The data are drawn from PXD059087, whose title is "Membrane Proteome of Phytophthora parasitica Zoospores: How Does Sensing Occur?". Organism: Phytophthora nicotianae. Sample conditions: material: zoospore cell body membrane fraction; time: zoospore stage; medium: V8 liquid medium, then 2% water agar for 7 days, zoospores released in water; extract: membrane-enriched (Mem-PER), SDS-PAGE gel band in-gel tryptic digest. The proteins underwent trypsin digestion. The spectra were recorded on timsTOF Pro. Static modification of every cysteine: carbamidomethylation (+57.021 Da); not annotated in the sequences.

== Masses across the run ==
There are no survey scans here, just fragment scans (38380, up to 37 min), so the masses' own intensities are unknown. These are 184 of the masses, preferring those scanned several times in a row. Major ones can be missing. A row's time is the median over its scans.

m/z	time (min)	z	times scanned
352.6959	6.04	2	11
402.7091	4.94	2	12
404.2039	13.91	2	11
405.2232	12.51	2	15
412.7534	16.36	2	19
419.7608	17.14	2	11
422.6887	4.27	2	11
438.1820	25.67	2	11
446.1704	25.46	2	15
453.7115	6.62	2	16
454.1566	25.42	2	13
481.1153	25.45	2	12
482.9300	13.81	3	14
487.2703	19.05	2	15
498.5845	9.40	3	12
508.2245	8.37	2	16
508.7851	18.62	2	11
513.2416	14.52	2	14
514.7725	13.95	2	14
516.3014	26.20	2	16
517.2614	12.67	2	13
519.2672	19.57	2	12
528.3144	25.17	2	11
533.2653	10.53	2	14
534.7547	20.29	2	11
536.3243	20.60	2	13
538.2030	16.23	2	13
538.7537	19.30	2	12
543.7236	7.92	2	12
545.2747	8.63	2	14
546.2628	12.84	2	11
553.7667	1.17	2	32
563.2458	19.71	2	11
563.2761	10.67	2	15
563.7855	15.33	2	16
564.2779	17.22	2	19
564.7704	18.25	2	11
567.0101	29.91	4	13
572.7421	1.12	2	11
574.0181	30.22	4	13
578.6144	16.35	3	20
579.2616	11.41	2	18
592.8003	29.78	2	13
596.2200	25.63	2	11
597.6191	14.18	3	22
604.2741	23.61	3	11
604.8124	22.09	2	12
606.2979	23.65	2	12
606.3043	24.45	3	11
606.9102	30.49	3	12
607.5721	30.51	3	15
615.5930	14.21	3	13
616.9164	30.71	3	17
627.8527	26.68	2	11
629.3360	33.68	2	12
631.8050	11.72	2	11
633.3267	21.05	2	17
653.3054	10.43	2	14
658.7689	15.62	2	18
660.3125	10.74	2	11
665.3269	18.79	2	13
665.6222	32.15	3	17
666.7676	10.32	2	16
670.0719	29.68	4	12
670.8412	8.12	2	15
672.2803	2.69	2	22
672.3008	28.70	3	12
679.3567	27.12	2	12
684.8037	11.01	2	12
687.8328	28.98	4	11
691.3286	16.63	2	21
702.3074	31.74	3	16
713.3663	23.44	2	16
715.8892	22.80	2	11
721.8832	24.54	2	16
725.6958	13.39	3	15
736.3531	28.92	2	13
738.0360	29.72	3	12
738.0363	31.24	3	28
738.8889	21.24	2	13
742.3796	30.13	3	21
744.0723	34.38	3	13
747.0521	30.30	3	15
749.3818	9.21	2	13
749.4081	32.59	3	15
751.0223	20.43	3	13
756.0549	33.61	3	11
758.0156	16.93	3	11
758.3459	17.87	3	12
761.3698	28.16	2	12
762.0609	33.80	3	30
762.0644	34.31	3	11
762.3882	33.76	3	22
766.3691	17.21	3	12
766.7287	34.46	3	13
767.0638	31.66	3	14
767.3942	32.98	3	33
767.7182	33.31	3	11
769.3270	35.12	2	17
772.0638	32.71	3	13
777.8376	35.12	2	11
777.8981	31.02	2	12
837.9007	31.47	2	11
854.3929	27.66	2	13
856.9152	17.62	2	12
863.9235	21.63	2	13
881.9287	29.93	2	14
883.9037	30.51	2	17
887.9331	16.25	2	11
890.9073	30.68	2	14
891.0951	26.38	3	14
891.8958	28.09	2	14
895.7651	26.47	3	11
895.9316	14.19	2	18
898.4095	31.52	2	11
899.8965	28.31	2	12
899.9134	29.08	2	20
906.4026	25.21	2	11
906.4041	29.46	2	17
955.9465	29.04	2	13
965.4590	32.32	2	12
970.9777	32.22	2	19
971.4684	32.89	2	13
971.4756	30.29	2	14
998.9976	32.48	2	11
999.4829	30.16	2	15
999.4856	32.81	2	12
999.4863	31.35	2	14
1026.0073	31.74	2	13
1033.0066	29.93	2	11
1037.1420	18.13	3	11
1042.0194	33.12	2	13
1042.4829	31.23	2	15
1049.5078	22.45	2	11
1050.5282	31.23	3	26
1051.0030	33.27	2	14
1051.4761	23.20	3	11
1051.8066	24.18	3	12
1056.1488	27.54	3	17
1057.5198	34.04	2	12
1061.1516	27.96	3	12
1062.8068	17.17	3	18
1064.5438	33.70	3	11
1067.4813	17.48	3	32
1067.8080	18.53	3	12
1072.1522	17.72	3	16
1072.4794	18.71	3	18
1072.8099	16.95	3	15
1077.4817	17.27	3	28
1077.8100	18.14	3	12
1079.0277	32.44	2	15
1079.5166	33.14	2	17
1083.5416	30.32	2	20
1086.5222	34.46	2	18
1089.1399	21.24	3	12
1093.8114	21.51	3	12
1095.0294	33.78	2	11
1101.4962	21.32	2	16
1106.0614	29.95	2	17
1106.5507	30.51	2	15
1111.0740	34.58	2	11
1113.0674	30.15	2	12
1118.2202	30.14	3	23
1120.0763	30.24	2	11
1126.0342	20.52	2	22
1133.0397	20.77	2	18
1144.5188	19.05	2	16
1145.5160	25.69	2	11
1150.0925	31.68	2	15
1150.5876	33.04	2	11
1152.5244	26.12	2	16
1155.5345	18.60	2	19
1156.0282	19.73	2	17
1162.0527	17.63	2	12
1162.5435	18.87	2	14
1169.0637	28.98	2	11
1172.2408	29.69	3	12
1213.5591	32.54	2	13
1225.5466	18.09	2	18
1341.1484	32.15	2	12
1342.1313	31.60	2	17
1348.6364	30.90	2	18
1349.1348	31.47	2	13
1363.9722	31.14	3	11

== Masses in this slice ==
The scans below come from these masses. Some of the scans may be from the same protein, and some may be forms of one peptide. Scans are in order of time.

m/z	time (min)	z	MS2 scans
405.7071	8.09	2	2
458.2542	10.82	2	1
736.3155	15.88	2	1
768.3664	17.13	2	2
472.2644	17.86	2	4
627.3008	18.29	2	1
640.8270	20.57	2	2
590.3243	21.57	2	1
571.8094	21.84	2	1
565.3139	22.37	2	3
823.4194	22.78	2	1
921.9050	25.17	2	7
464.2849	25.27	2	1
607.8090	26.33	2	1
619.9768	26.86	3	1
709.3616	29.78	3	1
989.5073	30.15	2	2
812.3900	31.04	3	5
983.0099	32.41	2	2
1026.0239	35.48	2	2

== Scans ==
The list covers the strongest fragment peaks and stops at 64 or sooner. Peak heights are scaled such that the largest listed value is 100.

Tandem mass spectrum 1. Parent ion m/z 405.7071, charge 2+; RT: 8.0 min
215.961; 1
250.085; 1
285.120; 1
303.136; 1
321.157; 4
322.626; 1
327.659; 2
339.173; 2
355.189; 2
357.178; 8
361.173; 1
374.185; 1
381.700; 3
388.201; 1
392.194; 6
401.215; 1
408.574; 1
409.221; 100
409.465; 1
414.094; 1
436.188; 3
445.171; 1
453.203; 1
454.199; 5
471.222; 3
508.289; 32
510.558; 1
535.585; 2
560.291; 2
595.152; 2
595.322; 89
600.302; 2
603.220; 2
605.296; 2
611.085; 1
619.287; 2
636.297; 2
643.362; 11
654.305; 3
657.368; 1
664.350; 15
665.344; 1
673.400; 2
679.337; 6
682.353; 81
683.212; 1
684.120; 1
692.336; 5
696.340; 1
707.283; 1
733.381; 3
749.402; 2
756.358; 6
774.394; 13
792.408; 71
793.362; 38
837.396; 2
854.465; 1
Ions assigned:
- 409.221: y3+ +SFR
- 508.289: y4+ +V
- 595.322: y5+ +S
- 682.353: y6+ +S
- 636.297: b6+
- 392.194: y3-NH3+
- 285.120: b3-H2O+
- 471.222: b5-H2O+
- 361.173: int(SSVS)
Top candidate: QSSVSFR [95%]

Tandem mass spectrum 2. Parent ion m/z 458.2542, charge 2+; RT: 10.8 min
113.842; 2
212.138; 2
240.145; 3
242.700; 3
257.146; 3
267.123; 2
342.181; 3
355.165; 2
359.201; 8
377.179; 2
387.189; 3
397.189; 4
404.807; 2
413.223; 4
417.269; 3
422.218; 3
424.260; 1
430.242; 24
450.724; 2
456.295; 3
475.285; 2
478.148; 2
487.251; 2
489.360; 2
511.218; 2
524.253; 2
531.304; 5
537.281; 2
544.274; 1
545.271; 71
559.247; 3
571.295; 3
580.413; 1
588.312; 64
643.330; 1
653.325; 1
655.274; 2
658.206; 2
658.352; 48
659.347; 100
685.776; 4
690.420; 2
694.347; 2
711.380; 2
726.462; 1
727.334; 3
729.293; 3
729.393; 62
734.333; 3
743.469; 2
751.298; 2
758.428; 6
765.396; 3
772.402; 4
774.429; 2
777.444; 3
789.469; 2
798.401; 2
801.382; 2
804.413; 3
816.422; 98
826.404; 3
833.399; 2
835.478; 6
Ions assigned:
- 359.201: y3+ +PSR
- 430.242: y4+ +A
- 545.271: y5+ +D
- 658.352: y6+ +L
- 729.393: y7+ +A
- 816.422: y8+ +S
- 342.181: y3-NH3+
- 711.380: y7-H2O+
- 798.401: y8-H2O+
- 387.189: int(SALD)
Top candidate: VSALDAPSR [90%]

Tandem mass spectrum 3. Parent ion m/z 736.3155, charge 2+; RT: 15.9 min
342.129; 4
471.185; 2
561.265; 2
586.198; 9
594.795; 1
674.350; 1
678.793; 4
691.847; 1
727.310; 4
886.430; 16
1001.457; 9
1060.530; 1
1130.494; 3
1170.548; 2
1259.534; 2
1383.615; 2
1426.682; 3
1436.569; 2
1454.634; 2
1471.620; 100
Ions assigned:
- 561.265: y5+
- 674.350: y6+ +L
- 886.430: y8+ +PD
- 1001.457: y9+ +D
- 1130.494: y10+ +E
- 1259.534: y11+ +E
- 678.793: y12++ +P
- 342.129: b3+ +DPE
- 586.198: b5+ +ED
- 727.310: precursor-H2O++
- 1471.620: precursor+
Top candidate: DPEEDPDLEAEGR [99%]

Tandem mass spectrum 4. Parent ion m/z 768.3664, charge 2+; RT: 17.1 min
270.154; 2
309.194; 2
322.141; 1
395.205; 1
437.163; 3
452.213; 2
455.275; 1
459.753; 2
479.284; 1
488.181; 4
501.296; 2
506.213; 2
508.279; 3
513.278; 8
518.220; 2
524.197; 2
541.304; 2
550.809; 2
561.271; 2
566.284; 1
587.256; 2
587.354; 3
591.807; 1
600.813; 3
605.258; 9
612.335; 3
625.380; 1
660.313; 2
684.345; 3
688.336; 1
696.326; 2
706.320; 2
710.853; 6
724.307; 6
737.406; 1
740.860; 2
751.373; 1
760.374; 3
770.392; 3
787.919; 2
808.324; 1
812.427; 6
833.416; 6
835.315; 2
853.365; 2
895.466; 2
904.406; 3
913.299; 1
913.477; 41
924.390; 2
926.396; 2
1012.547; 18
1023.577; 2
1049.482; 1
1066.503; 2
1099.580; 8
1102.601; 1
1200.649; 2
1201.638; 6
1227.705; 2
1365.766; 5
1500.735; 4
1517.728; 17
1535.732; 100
Ions assigned:
- 513.278: y5+
- 612.335: y6+ +V
- 812.427: y8+ +EA
- 913.477: y9+ +T
- 1012.547: y10+ +V
- 1099.580: y11+ +S
- 600.813: y12++ +T
- 710.853: y14++ +GY
- 437.163: b4+
- 524.197: b5+ +S
- 724.307: b7+ +VT
- 853.365: b8+ +E
- 924.390: b9+ +A
- 895.466: y9-H2O+
- 591.807: y12-H2O++
- 605.258: b6-H2O+
- 1535.732: precursor+
- 322.141: int(GYT)
Top candidate: DGYTSVTEAVGTAHK [99%]

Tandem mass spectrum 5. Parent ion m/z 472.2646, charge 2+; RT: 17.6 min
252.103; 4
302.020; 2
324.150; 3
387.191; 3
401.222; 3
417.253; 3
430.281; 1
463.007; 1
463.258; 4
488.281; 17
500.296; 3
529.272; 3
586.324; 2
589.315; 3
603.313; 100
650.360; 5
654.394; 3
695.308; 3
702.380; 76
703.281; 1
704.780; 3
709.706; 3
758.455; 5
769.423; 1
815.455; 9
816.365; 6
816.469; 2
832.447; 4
Ions assigned:
- 417.253: y3+ +EIR
- 488.281: y4+ +A
- 603.313: y5+ +D
- 702.380: y6+ +V
- 815.455: y7+ +I
- 769.423: b8+
- 463.258: precursor-H2O++
Top candidate: GAIVDAEIR [99%]

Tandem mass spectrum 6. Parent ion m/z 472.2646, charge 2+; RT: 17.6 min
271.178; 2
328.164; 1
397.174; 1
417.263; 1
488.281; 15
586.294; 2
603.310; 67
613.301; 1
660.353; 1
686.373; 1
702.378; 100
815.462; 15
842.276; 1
The same precursor as scan 5 and at about the same time. Recurring here: scan 5's y4+, y5+, y6+ and y7+.
Ions assigned:
- 488.281: y4+
- 603.310: y5+ +D
- 702.378: y6+ +V
- 815.462: y7+ +I
- 271.178: y2-NH3+
- 586.294: y5-NH3+
Top candidate: GAIVDAEIR [99%]

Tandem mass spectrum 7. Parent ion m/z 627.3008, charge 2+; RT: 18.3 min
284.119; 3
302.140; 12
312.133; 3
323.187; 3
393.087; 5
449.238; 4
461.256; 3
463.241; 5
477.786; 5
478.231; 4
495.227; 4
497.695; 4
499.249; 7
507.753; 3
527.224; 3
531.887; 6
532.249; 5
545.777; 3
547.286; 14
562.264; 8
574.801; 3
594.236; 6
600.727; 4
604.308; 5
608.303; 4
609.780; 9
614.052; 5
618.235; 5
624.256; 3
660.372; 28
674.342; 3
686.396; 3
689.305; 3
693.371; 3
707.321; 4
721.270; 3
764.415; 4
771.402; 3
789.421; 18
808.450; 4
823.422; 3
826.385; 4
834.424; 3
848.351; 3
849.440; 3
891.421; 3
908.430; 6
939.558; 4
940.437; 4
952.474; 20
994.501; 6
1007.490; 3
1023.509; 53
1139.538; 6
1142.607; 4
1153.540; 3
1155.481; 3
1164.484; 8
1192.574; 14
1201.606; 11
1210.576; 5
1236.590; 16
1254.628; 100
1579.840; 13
Ions assigned:
- 547.286: y5+
- 660.372: y6+ +I
- 789.421: y7+ +E
- 952.474: y8+ +Y
- 1023.509: y9+ +A
- 302.140: b3+ +TEA
- 594.236: b5+ +YE
- 707.321: b6+ +I
- 771.402: y7-H2O+
- 284.119: b3-H2O+
- 689.305: b6-H2O+
Top candidate: TEAYEISAVDR [99%]

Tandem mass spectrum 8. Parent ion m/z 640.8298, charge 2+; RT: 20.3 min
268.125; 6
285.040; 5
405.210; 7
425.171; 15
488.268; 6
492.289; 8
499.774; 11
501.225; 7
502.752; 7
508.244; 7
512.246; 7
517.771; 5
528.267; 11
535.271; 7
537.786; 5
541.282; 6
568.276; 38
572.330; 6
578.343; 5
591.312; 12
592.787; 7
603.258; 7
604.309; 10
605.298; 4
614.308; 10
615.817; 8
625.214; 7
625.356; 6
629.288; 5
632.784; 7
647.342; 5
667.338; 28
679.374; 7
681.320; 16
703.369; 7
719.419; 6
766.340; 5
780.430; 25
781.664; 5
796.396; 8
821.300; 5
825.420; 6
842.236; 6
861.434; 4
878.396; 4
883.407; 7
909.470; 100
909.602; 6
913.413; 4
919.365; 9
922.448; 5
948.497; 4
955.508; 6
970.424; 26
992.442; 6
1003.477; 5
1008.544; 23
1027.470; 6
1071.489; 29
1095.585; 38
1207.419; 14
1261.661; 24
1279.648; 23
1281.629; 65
Ions assigned:
- 405.210: y3+ +ETR
- 568.276: y4+ +Y
- 667.338: y5+ +V
- 780.430: y6+ +L
- 909.470: y7+ +E
- 1008.544: y8+ +V
- 1095.585: y9+ +S
- 501.225: b5+
- 614.308: b6+ +L
Top candidate: GQSVELVYETR [99%]

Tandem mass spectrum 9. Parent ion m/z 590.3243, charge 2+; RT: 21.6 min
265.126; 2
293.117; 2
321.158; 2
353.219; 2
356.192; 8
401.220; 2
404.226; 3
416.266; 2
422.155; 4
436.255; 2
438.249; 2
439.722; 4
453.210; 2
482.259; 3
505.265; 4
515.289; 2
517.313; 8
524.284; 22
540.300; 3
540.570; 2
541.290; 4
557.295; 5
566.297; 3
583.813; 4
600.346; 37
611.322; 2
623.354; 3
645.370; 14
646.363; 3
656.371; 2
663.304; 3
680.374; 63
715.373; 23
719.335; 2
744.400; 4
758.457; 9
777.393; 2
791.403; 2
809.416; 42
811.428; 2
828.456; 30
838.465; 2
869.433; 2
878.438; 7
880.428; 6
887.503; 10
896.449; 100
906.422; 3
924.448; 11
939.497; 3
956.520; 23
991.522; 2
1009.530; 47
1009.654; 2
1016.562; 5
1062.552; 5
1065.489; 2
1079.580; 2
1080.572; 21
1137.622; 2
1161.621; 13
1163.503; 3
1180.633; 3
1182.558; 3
Ions assigned:
- 524.284: y4+
- 623.354: y5+ +V
- 680.374: y6+ +G
- 809.416: y7+ +E
- 896.449: y8+ +S
- 1009.530: y9+ +L
- 505.265: y9++
- 1080.572: y10+ +A
- 557.295: b6+
- 791.403: y7-H2O+
- 878.438: y8-H2O+
- 439.722: y8-H2O++
- 991.522: y9-H2O+
- 1062.552: y10-H2O+
- 353.219: b4-H2O+
- 482.259: b5-H2O+
Top candidate: VALSEGVSYVR [99%]
Another precursor seems to contribute: YEELQITAGR, charge 2, m/z 590.30; its peaks: y4+ 404.226, b3+ 422.155, y5+ 517.313, y6+ 645.370, b5+ 663.304, y7+ 758.457

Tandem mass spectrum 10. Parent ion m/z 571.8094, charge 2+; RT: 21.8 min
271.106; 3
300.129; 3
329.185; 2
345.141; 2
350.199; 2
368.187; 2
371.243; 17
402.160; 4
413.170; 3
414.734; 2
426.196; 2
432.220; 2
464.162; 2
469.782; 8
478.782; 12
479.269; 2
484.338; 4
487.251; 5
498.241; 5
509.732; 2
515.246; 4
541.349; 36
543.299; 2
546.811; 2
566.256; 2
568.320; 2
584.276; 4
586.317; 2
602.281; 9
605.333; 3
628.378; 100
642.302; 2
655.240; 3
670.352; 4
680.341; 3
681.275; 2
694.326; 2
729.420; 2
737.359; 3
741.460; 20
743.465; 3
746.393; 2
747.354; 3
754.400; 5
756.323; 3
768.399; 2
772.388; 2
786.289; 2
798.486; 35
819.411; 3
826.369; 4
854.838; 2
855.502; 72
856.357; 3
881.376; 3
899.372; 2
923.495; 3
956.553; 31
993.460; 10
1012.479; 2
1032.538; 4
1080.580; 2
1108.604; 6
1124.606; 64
Ions assigned:
- 371.243: y3+ +PVR
- 541.349: y5+ +GL
- 628.378: y6+ +S
- 741.460: y7+ +L
- 798.486: y8+ +G
- 855.502: y9+ +G
- 956.553: y10+ +T
- 478.782: y10++
- 543.299: y11++ +E
- 345.141: b4+
- 402.160: b5+ +G
- 515.246: b6+ +L
- 602.281: b7+ +S
- 772.388: b9+ +GL
- 469.782: y10-H2O++
- 584.276: b7-H2O+
- 487.251: a6+
- 329.185: int(TGGL)
Top candidate: GETGGLSGLPVR [99%]

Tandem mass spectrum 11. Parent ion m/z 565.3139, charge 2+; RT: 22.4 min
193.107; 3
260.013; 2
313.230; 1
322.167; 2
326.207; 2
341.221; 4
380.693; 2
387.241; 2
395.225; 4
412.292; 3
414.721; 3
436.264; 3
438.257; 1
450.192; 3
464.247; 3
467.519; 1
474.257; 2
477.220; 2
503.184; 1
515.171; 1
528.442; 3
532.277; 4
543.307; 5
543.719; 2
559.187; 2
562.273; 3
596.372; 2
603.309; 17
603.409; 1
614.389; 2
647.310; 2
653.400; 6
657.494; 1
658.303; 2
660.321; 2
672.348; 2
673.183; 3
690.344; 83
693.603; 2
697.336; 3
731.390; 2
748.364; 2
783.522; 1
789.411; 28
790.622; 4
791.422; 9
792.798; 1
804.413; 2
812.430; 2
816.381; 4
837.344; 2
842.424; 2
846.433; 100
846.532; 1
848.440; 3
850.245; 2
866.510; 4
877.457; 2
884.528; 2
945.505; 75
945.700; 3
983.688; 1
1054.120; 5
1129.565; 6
Ions assigned:
- 532.277: y4+
- 603.309: y5+ +A
- 690.344: y6+ +S
- 789.411: y7+ +V
- 846.433: y8+ +G
- 945.505: y9+ +V
- 341.221: b4+
- 842.424: b9+
- 414.721: y8-H2O++
- 464.247: y9-H2O++
Top candidate: AIVGVSAEDIR [99%]

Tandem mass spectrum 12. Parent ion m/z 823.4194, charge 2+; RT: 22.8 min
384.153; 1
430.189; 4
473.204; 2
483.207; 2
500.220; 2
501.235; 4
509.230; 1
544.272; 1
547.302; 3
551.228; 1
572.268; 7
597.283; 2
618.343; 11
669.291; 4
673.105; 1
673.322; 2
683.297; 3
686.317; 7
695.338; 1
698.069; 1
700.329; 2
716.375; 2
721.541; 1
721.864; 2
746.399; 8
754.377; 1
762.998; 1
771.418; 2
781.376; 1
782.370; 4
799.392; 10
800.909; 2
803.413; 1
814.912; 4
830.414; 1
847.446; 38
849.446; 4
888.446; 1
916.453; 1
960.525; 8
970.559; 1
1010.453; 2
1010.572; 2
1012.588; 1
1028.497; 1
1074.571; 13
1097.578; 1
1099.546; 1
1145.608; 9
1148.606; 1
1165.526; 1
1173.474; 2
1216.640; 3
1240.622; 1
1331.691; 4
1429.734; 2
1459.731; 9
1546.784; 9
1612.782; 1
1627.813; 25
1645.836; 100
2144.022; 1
Ions assigned:
- 547.302: y4+
- 618.343: y5+ +A
- 746.399: y6+ +Q
- 847.446: y7+ +T
- 960.525: y8+ +I
- 1074.571: y9+ +N
- 1145.608: y10+ +A
- 1216.640: y11+ +A
- 1331.691: y12+ +D
- 1459.731: y13+ +Q
- 1546.784: y14+ +S
- 430.189: b4+
- 501.235: b5+ +A
- 572.268: b6+ +A
- 686.317: b7+ +N
- 799.392: b8+ +I
- 1028.497: b10+ +TQ
- 1099.546: b11+ +A
- 830.414: y7-NH3+
- 721.864: y13-NH3++
- 669.291: b7-NH3+
- 781.376: b8-H2O+
- 782.370: b8-NH3+
- 544.272: a6+
- 814.912: precursor-NH3++
- 1645.836: precursor+
Top candidate: VSQDAANITQACLVR [99%]

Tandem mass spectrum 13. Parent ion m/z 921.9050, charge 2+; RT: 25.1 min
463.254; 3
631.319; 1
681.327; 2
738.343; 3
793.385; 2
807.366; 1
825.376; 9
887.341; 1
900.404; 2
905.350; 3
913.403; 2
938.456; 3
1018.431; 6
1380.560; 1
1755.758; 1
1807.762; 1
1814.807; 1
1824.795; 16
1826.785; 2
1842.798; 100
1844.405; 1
Ions assigned: nothing assigned
Top candidate: no peptide assigned

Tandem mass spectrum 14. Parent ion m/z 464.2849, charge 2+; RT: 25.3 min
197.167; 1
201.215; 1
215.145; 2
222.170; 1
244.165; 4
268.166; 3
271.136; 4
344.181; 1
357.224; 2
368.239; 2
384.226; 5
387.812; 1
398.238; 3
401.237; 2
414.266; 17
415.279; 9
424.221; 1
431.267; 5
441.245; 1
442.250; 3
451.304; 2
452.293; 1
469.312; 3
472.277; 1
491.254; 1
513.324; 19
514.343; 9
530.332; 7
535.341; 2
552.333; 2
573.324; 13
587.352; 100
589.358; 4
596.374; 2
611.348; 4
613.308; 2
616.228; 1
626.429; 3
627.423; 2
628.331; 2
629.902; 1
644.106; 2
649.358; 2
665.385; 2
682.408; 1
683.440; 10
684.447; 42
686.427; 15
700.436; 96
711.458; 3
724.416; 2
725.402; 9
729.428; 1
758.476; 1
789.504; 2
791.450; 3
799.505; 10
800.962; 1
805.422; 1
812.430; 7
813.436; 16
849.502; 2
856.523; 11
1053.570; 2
Ions assigned:
- 431.267: y4+
- 530.332: y5+ +V
- 587.352: y6+ +G
- 700.436: y7+ +L
- 799.505: y8+ +V
- 856.523: y9+ +G
- 398.238: b5+
- 611.348: b7+ +VN
- 384.226: int(LGVN)
Top candidate: AGVLGVNLGK [99%]

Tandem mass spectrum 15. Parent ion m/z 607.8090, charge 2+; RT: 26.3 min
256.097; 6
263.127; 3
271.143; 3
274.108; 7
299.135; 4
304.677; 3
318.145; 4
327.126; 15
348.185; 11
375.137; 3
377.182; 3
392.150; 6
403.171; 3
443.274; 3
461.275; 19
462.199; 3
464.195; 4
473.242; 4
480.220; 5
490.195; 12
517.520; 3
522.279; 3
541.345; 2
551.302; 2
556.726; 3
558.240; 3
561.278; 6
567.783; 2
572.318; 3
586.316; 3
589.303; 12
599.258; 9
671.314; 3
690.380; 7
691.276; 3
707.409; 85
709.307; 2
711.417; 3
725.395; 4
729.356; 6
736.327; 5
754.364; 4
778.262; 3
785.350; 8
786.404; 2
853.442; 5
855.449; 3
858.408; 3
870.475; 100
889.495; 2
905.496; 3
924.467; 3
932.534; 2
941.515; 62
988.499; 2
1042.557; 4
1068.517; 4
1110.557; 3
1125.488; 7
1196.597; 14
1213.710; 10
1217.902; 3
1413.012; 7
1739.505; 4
Ions assigned:
- 348.185: y3+ +NSK
- 461.275: y4+ +I
- 304.677: y5++ +F
- 707.409: y6+ +V
- 870.475: y7+ +Y
- 941.515: y8+ +A
- 1042.557: y9+ +T
- 274.108: b3+ +DGT
- 1068.517: b10+
- 690.380: y6-NH3+
- 853.442: y7-NH3+
- 924.467: y8-NH3+
- 256.097: b3-H2O+
- 327.126: b4-H2O+
- 490.195: b5-H2O+
- 736.327: b7-H2O+
Top candidate: DGTAYVFINSK [99%]

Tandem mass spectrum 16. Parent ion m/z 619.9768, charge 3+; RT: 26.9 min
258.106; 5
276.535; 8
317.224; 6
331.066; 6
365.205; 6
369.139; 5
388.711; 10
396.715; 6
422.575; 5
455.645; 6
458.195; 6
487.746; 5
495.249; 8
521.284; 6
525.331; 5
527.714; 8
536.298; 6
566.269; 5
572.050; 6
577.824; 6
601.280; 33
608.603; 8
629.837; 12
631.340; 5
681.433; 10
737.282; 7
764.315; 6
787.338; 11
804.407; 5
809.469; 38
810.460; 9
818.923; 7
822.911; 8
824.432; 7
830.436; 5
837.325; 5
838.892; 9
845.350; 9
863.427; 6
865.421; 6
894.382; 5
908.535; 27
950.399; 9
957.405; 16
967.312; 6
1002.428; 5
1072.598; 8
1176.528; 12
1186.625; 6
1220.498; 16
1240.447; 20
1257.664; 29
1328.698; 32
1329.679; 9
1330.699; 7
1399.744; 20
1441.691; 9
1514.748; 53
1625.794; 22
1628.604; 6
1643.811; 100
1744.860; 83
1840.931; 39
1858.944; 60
Ions assigned:
- 317.224: y3+ +LGK
- 809.469: y8+
- 908.535: y9+ +V
- 536.298: y10++ +Y
- 1186.625: y11+ +D
- 1257.664: y12+ +A
- 1328.698: y13+ +A
- 1399.744: y14+ +A
- 1514.748: y15+ +D
- 1643.811: y16+ +E
- 1744.860: y17+ +T
- 601.280: b6+
- 787.338: b8+ +AD
- 950.399: b9+ +Y
- 396.715: y8-NH3++
- 1625.794: y16-H2O+
Top candidate: LTEDAAADYVQGVHALGK [90%]

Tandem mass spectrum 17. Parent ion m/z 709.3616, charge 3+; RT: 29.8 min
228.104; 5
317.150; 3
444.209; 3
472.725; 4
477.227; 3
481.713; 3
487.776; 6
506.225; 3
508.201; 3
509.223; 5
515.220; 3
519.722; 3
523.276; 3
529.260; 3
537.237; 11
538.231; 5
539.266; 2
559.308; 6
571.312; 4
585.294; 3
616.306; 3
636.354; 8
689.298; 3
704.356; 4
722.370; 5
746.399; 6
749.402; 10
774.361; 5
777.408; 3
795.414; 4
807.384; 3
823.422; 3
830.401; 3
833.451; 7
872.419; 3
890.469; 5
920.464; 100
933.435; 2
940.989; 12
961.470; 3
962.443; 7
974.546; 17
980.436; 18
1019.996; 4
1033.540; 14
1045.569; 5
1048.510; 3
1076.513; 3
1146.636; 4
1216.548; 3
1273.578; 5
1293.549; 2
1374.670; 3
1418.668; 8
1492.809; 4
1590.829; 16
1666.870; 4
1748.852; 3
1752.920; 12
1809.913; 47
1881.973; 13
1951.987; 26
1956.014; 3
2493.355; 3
Ions assigned:
- 559.308: y4+
- 722.370: y5+ +Y
- 823.422: y6+ +T
- 920.464: y7+ +P
- 1033.540: y8+ +I
- 1146.636: y9+ +I
- 795.414: y13++
- 1752.920: y14+ +Y
- 1809.913: y15+ +G
- 940.989: y16++ +A
- 1951.987: y17+ +A
- 1019.996: y18++ +S
- 317.150: b4+
- 537.237: b6+ +GY
- 980.436: b10+
- 444.209: int(VQDT)
- 506.225: int(YVQD)
- 774.361: int(PTYHFQ)
Top candidate: SSAAGYVQDTIIPTYHFQK [99%]

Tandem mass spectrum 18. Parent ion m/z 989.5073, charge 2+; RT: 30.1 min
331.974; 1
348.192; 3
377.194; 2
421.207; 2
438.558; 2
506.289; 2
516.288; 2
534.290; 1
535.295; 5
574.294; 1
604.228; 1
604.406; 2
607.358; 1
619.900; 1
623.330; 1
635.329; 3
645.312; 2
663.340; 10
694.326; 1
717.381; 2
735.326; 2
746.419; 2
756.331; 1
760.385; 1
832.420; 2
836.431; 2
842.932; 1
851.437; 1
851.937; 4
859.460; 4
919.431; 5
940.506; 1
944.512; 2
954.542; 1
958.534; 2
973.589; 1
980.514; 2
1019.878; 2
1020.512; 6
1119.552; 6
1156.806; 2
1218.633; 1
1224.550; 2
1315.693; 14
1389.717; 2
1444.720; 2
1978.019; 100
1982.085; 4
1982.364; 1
Ions assigned:
- 717.381: y6+
- 832.420: y7+ +D
- 919.431: y8+ +S
- 1020.512: y9+ +T
- 1119.552: y10+ +V
- 1218.633: y11+ +V
- 1315.693: y12+ +P
- 1444.720: y13+ +E
- 851.437: y16++ +ASV
- 348.192: b3+ +YLA
- 534.290: b5+ +SV
- 663.340: b6+ +E
- 760.385: b7+ +P
- 859.460: b8+ +V
- 958.534: b9+ +V
- 1389.717: b13+
- 842.932: y16-NH3++
- 516.288: b5-H2O+
- 645.312: b6-H2O+
- 940.506: b9-H2O+
- 980.514: precursor-H2O++
- 1978.019: precursor+
Top candidate: YLASVEPVVTSDQLAETR [99%]

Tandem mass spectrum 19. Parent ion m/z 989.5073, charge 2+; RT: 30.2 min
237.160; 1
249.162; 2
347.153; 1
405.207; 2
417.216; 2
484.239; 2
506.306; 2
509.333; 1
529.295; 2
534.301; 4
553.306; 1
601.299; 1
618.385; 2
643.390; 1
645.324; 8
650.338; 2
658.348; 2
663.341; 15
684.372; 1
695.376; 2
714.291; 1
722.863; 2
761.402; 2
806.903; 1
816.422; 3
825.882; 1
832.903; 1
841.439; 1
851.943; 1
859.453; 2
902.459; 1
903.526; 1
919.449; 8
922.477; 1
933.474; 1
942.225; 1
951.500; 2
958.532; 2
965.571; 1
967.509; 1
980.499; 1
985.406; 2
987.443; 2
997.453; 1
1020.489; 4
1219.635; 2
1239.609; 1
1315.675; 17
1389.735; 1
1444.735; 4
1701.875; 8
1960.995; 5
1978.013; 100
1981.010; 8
Same precursor as scan 18 and at about the same time. The peaks in common include scan 18's b5+, b6+, b8+, b9+, y8+, y9+, y12+ and y13+.
Ions assigned:
- 405.207: y3+ +ETR
- 919.449: y8+
- 1020.489: y9+ +T
- 1315.675: y12+ +PVV
- 658.348: y12++
- 1444.735: y13+ +E
- 722.863: y13++
- 1701.875: y16+ +ASV
- 534.301: b5+
- 663.341: b6+ +E
- 859.453: b8+ +PV
- 958.532: b9+ +V
- 601.299: y11-NH3++
- 806.903: y15-H2O++
- 417.216: b4-H2O+
- 645.324: b6-H2O+
- 841.439: b8-H2O+
- 249.162: a2+
- 980.499: precursor-H2O++
- 1978.013: precursor+
Top candidate: YLASVEPVVTSDQLAETR [90%]

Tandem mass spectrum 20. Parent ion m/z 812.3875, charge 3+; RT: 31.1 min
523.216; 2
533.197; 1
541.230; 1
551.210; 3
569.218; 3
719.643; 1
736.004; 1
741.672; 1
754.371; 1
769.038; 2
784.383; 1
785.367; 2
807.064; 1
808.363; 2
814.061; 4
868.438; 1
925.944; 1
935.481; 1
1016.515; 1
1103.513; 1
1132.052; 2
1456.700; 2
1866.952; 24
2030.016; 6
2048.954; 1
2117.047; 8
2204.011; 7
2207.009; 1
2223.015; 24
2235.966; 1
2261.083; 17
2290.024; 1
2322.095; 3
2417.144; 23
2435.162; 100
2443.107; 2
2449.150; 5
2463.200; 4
Ions assigned: nothing assigned
Top candidate: no peptide assigned

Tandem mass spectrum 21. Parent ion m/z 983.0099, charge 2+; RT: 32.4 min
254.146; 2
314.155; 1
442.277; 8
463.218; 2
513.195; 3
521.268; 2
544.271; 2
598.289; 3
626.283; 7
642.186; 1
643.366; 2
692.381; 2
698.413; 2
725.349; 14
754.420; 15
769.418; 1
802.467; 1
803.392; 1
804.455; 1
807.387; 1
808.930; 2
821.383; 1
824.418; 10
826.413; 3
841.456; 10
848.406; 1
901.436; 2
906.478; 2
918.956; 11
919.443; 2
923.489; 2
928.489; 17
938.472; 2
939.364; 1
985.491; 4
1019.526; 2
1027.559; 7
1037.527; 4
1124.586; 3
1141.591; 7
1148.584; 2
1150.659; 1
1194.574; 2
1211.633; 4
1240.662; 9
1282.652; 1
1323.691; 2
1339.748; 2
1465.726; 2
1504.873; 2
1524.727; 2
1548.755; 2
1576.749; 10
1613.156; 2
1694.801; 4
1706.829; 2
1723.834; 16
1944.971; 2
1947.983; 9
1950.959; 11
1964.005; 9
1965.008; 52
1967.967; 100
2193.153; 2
Ions assigned:
- 442.277: y4+
- 754.420: y7+ +PNT
- 841.456: y8+ +S
- 928.489: y9+ +S
- 1027.559: y10+ +V
- 1141.591: y11+ +N
- 1240.662: y12+ +V
- 1339.748: y13+ +V
- 513.195: b4+
- 626.283: b5+ +L
- 725.349: b6+ +V
- 824.418: b7+ +V
- 938.472: b8+ +N
- 1037.527: b9+ +V
- 1124.586: y11-NH3+
- 1019.526: b9-H2O+
- 1194.574: b11-NH3+
- 598.289: a5+
- 1965.008: precursor+
- 463.218: int(ADYL)
Top candidate: YADYLVVNVSSPNTPGLR [99%]

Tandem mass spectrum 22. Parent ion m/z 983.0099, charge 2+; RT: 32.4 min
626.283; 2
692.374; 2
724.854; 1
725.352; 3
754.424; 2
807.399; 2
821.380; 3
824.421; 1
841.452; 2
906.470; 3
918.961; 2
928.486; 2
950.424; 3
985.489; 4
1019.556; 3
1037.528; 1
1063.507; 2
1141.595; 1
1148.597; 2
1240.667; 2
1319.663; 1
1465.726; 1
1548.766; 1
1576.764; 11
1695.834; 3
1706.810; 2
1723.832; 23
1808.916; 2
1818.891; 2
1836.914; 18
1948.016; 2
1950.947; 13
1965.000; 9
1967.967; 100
Same precursor as scan 21 and at about the same time. Recurring here: that scan's b6+, b7+, b9+, y7+, y8+, y9+, y11+ and y12+.
Ions assigned:
- 754.424: y7+
- 841.452: y8+ +S
- 928.486: y9+ +S
- 1141.595: y11+ +NV
- 1240.667: y12+ +V
- 626.283: b5+
- 725.352: b6+ +V
- 824.421: b7+ +V
- 1037.528: b9+ +NV
- 1965.000: precursor+
Top candidate: YADYLVVNVSSPNTPGLR [90%]

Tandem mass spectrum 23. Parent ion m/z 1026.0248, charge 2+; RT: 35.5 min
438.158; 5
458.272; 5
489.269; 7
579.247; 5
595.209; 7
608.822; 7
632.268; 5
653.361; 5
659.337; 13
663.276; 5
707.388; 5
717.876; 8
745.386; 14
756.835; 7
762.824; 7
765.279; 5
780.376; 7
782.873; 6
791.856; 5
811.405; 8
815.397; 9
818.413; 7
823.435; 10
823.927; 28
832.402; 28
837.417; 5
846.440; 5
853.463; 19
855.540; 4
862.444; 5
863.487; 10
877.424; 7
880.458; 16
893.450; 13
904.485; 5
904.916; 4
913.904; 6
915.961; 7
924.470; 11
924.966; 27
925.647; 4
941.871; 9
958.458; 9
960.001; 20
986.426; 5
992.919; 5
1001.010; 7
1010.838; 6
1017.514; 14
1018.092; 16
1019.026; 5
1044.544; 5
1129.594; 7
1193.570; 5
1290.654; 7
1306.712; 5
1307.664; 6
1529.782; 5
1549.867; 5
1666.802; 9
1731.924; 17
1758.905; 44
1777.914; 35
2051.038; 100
Ions assigned: nothing assigned
Top candidate: unknown

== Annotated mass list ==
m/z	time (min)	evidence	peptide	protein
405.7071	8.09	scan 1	QSSVSFR	-
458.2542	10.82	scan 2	VSALDAPSR	Echinoderm microtubule-associated protein 6 (A0A0W8C9T7)
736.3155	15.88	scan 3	DPEEDPDLEAEGR	Echinoderm microtubule-associated protein 6 (A0A0W8C9T7)
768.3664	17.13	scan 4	DGYTSVTEAVGTAHK	Dihydroorotate dehydrogenase (quinone), mitochondrial (A0A0W8CIX9)
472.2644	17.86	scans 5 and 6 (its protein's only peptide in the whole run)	GAIVDAEIR	catechol O-methyltransferase (W2FSF8) (rests on one peptide)
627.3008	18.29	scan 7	TEAYEISAVDR	Echinoderm microtubule-associated protein 6 (A0A0W8C9T7)
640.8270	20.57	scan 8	GQSVELVYETR	Echinoderm microtubule-associated protein 6 (A0A0W8C9T7)
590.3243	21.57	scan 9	VALSEGVSYVR	Large ribosomal subunit protein uL6 alpha-beta domain-containing protein (W2KPB4)
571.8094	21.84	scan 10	GETGGLSGLPVR	Dihydroorotate dehydrogenase (quinone), mitochondrial (A0A0W8CIX9)
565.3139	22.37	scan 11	AIVGVSAEDIR	60S ribosomal protein L24 (W2L3Z9)
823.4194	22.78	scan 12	VSQDAANITQACLVR	Large ribosomal subunit protein uL6 alpha-beta domain-containing protein (W2KPB4)
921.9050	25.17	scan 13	no label	-
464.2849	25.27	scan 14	AGVLGVNLGK	Dihydroorotate dehydrogenase (quinone), mitochondrial (A0A0W8CIX9)
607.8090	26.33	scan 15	DGTAYVFINSK	60S ribosomal protein L24 (W2L3Z9)
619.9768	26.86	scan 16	LTEDAAADYVQGVHALGK	Dihydroorotate dehydrogenase (quinone), mitochondrial (A0A0W8CIX9)
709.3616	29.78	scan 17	SSAAGYVQDTIIPTYHFQK	Choline/carnitine acyltransferase domain-containing protein (W2P8Z5)
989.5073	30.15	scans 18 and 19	YLASVEPVVTSDQLAETR	Choline/carnitine acyltransferase domain-containing protein (W2P8Z5)
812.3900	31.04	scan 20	no label	-
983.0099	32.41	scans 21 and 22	YADYLVVNVSSPNTPGLR	Dihydroorotate dehydrogenase (quinone), mitochondrial (A0A0W8CIX9)
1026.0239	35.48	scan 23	no label	-

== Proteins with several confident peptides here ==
- Scans 2, 3, 7 and 8: 4 peptides of Echinoderm microtubule-associated protein 6 (AM587_10013998, A0A0W8C9T7). These scans cover residues 673-681, 862-872, 1494-1504 and 1725-1737 of its 2399 residues.
- Scans 4, 10, 14, 16, 21 and 22: 5 peptides of Dihydroorotate dehydrogenase (quinone), mitochondrial (AM587_10003679, A0A0W8CIX9). These scans cover residues 202-211, 214-249, 328-339 and 410-424 of its 424 residues.
- Scans 9 and 12: 2 peptides of Large ribosomal subunit protein uL6 alpha-beta domain-containing protein (L914_13817, W2KPB4). These scans cover residues 123-133 and 151-165 of its 189 residues.
- Scans 11 and 15: 2 peptides of 60S ribosomal protein L24 (AM587_10009833, W2L3Z9). These scans cover residues 27-37 and 83-93 of its 151 residues.
- Scans 17, 18 and 19: 2 peptides of Choline/carnitine acyltransferase domain-containing protein (L914_00597, W2P8Z5). These scans cover residues 18-36 and 53-70 of its 640 residues.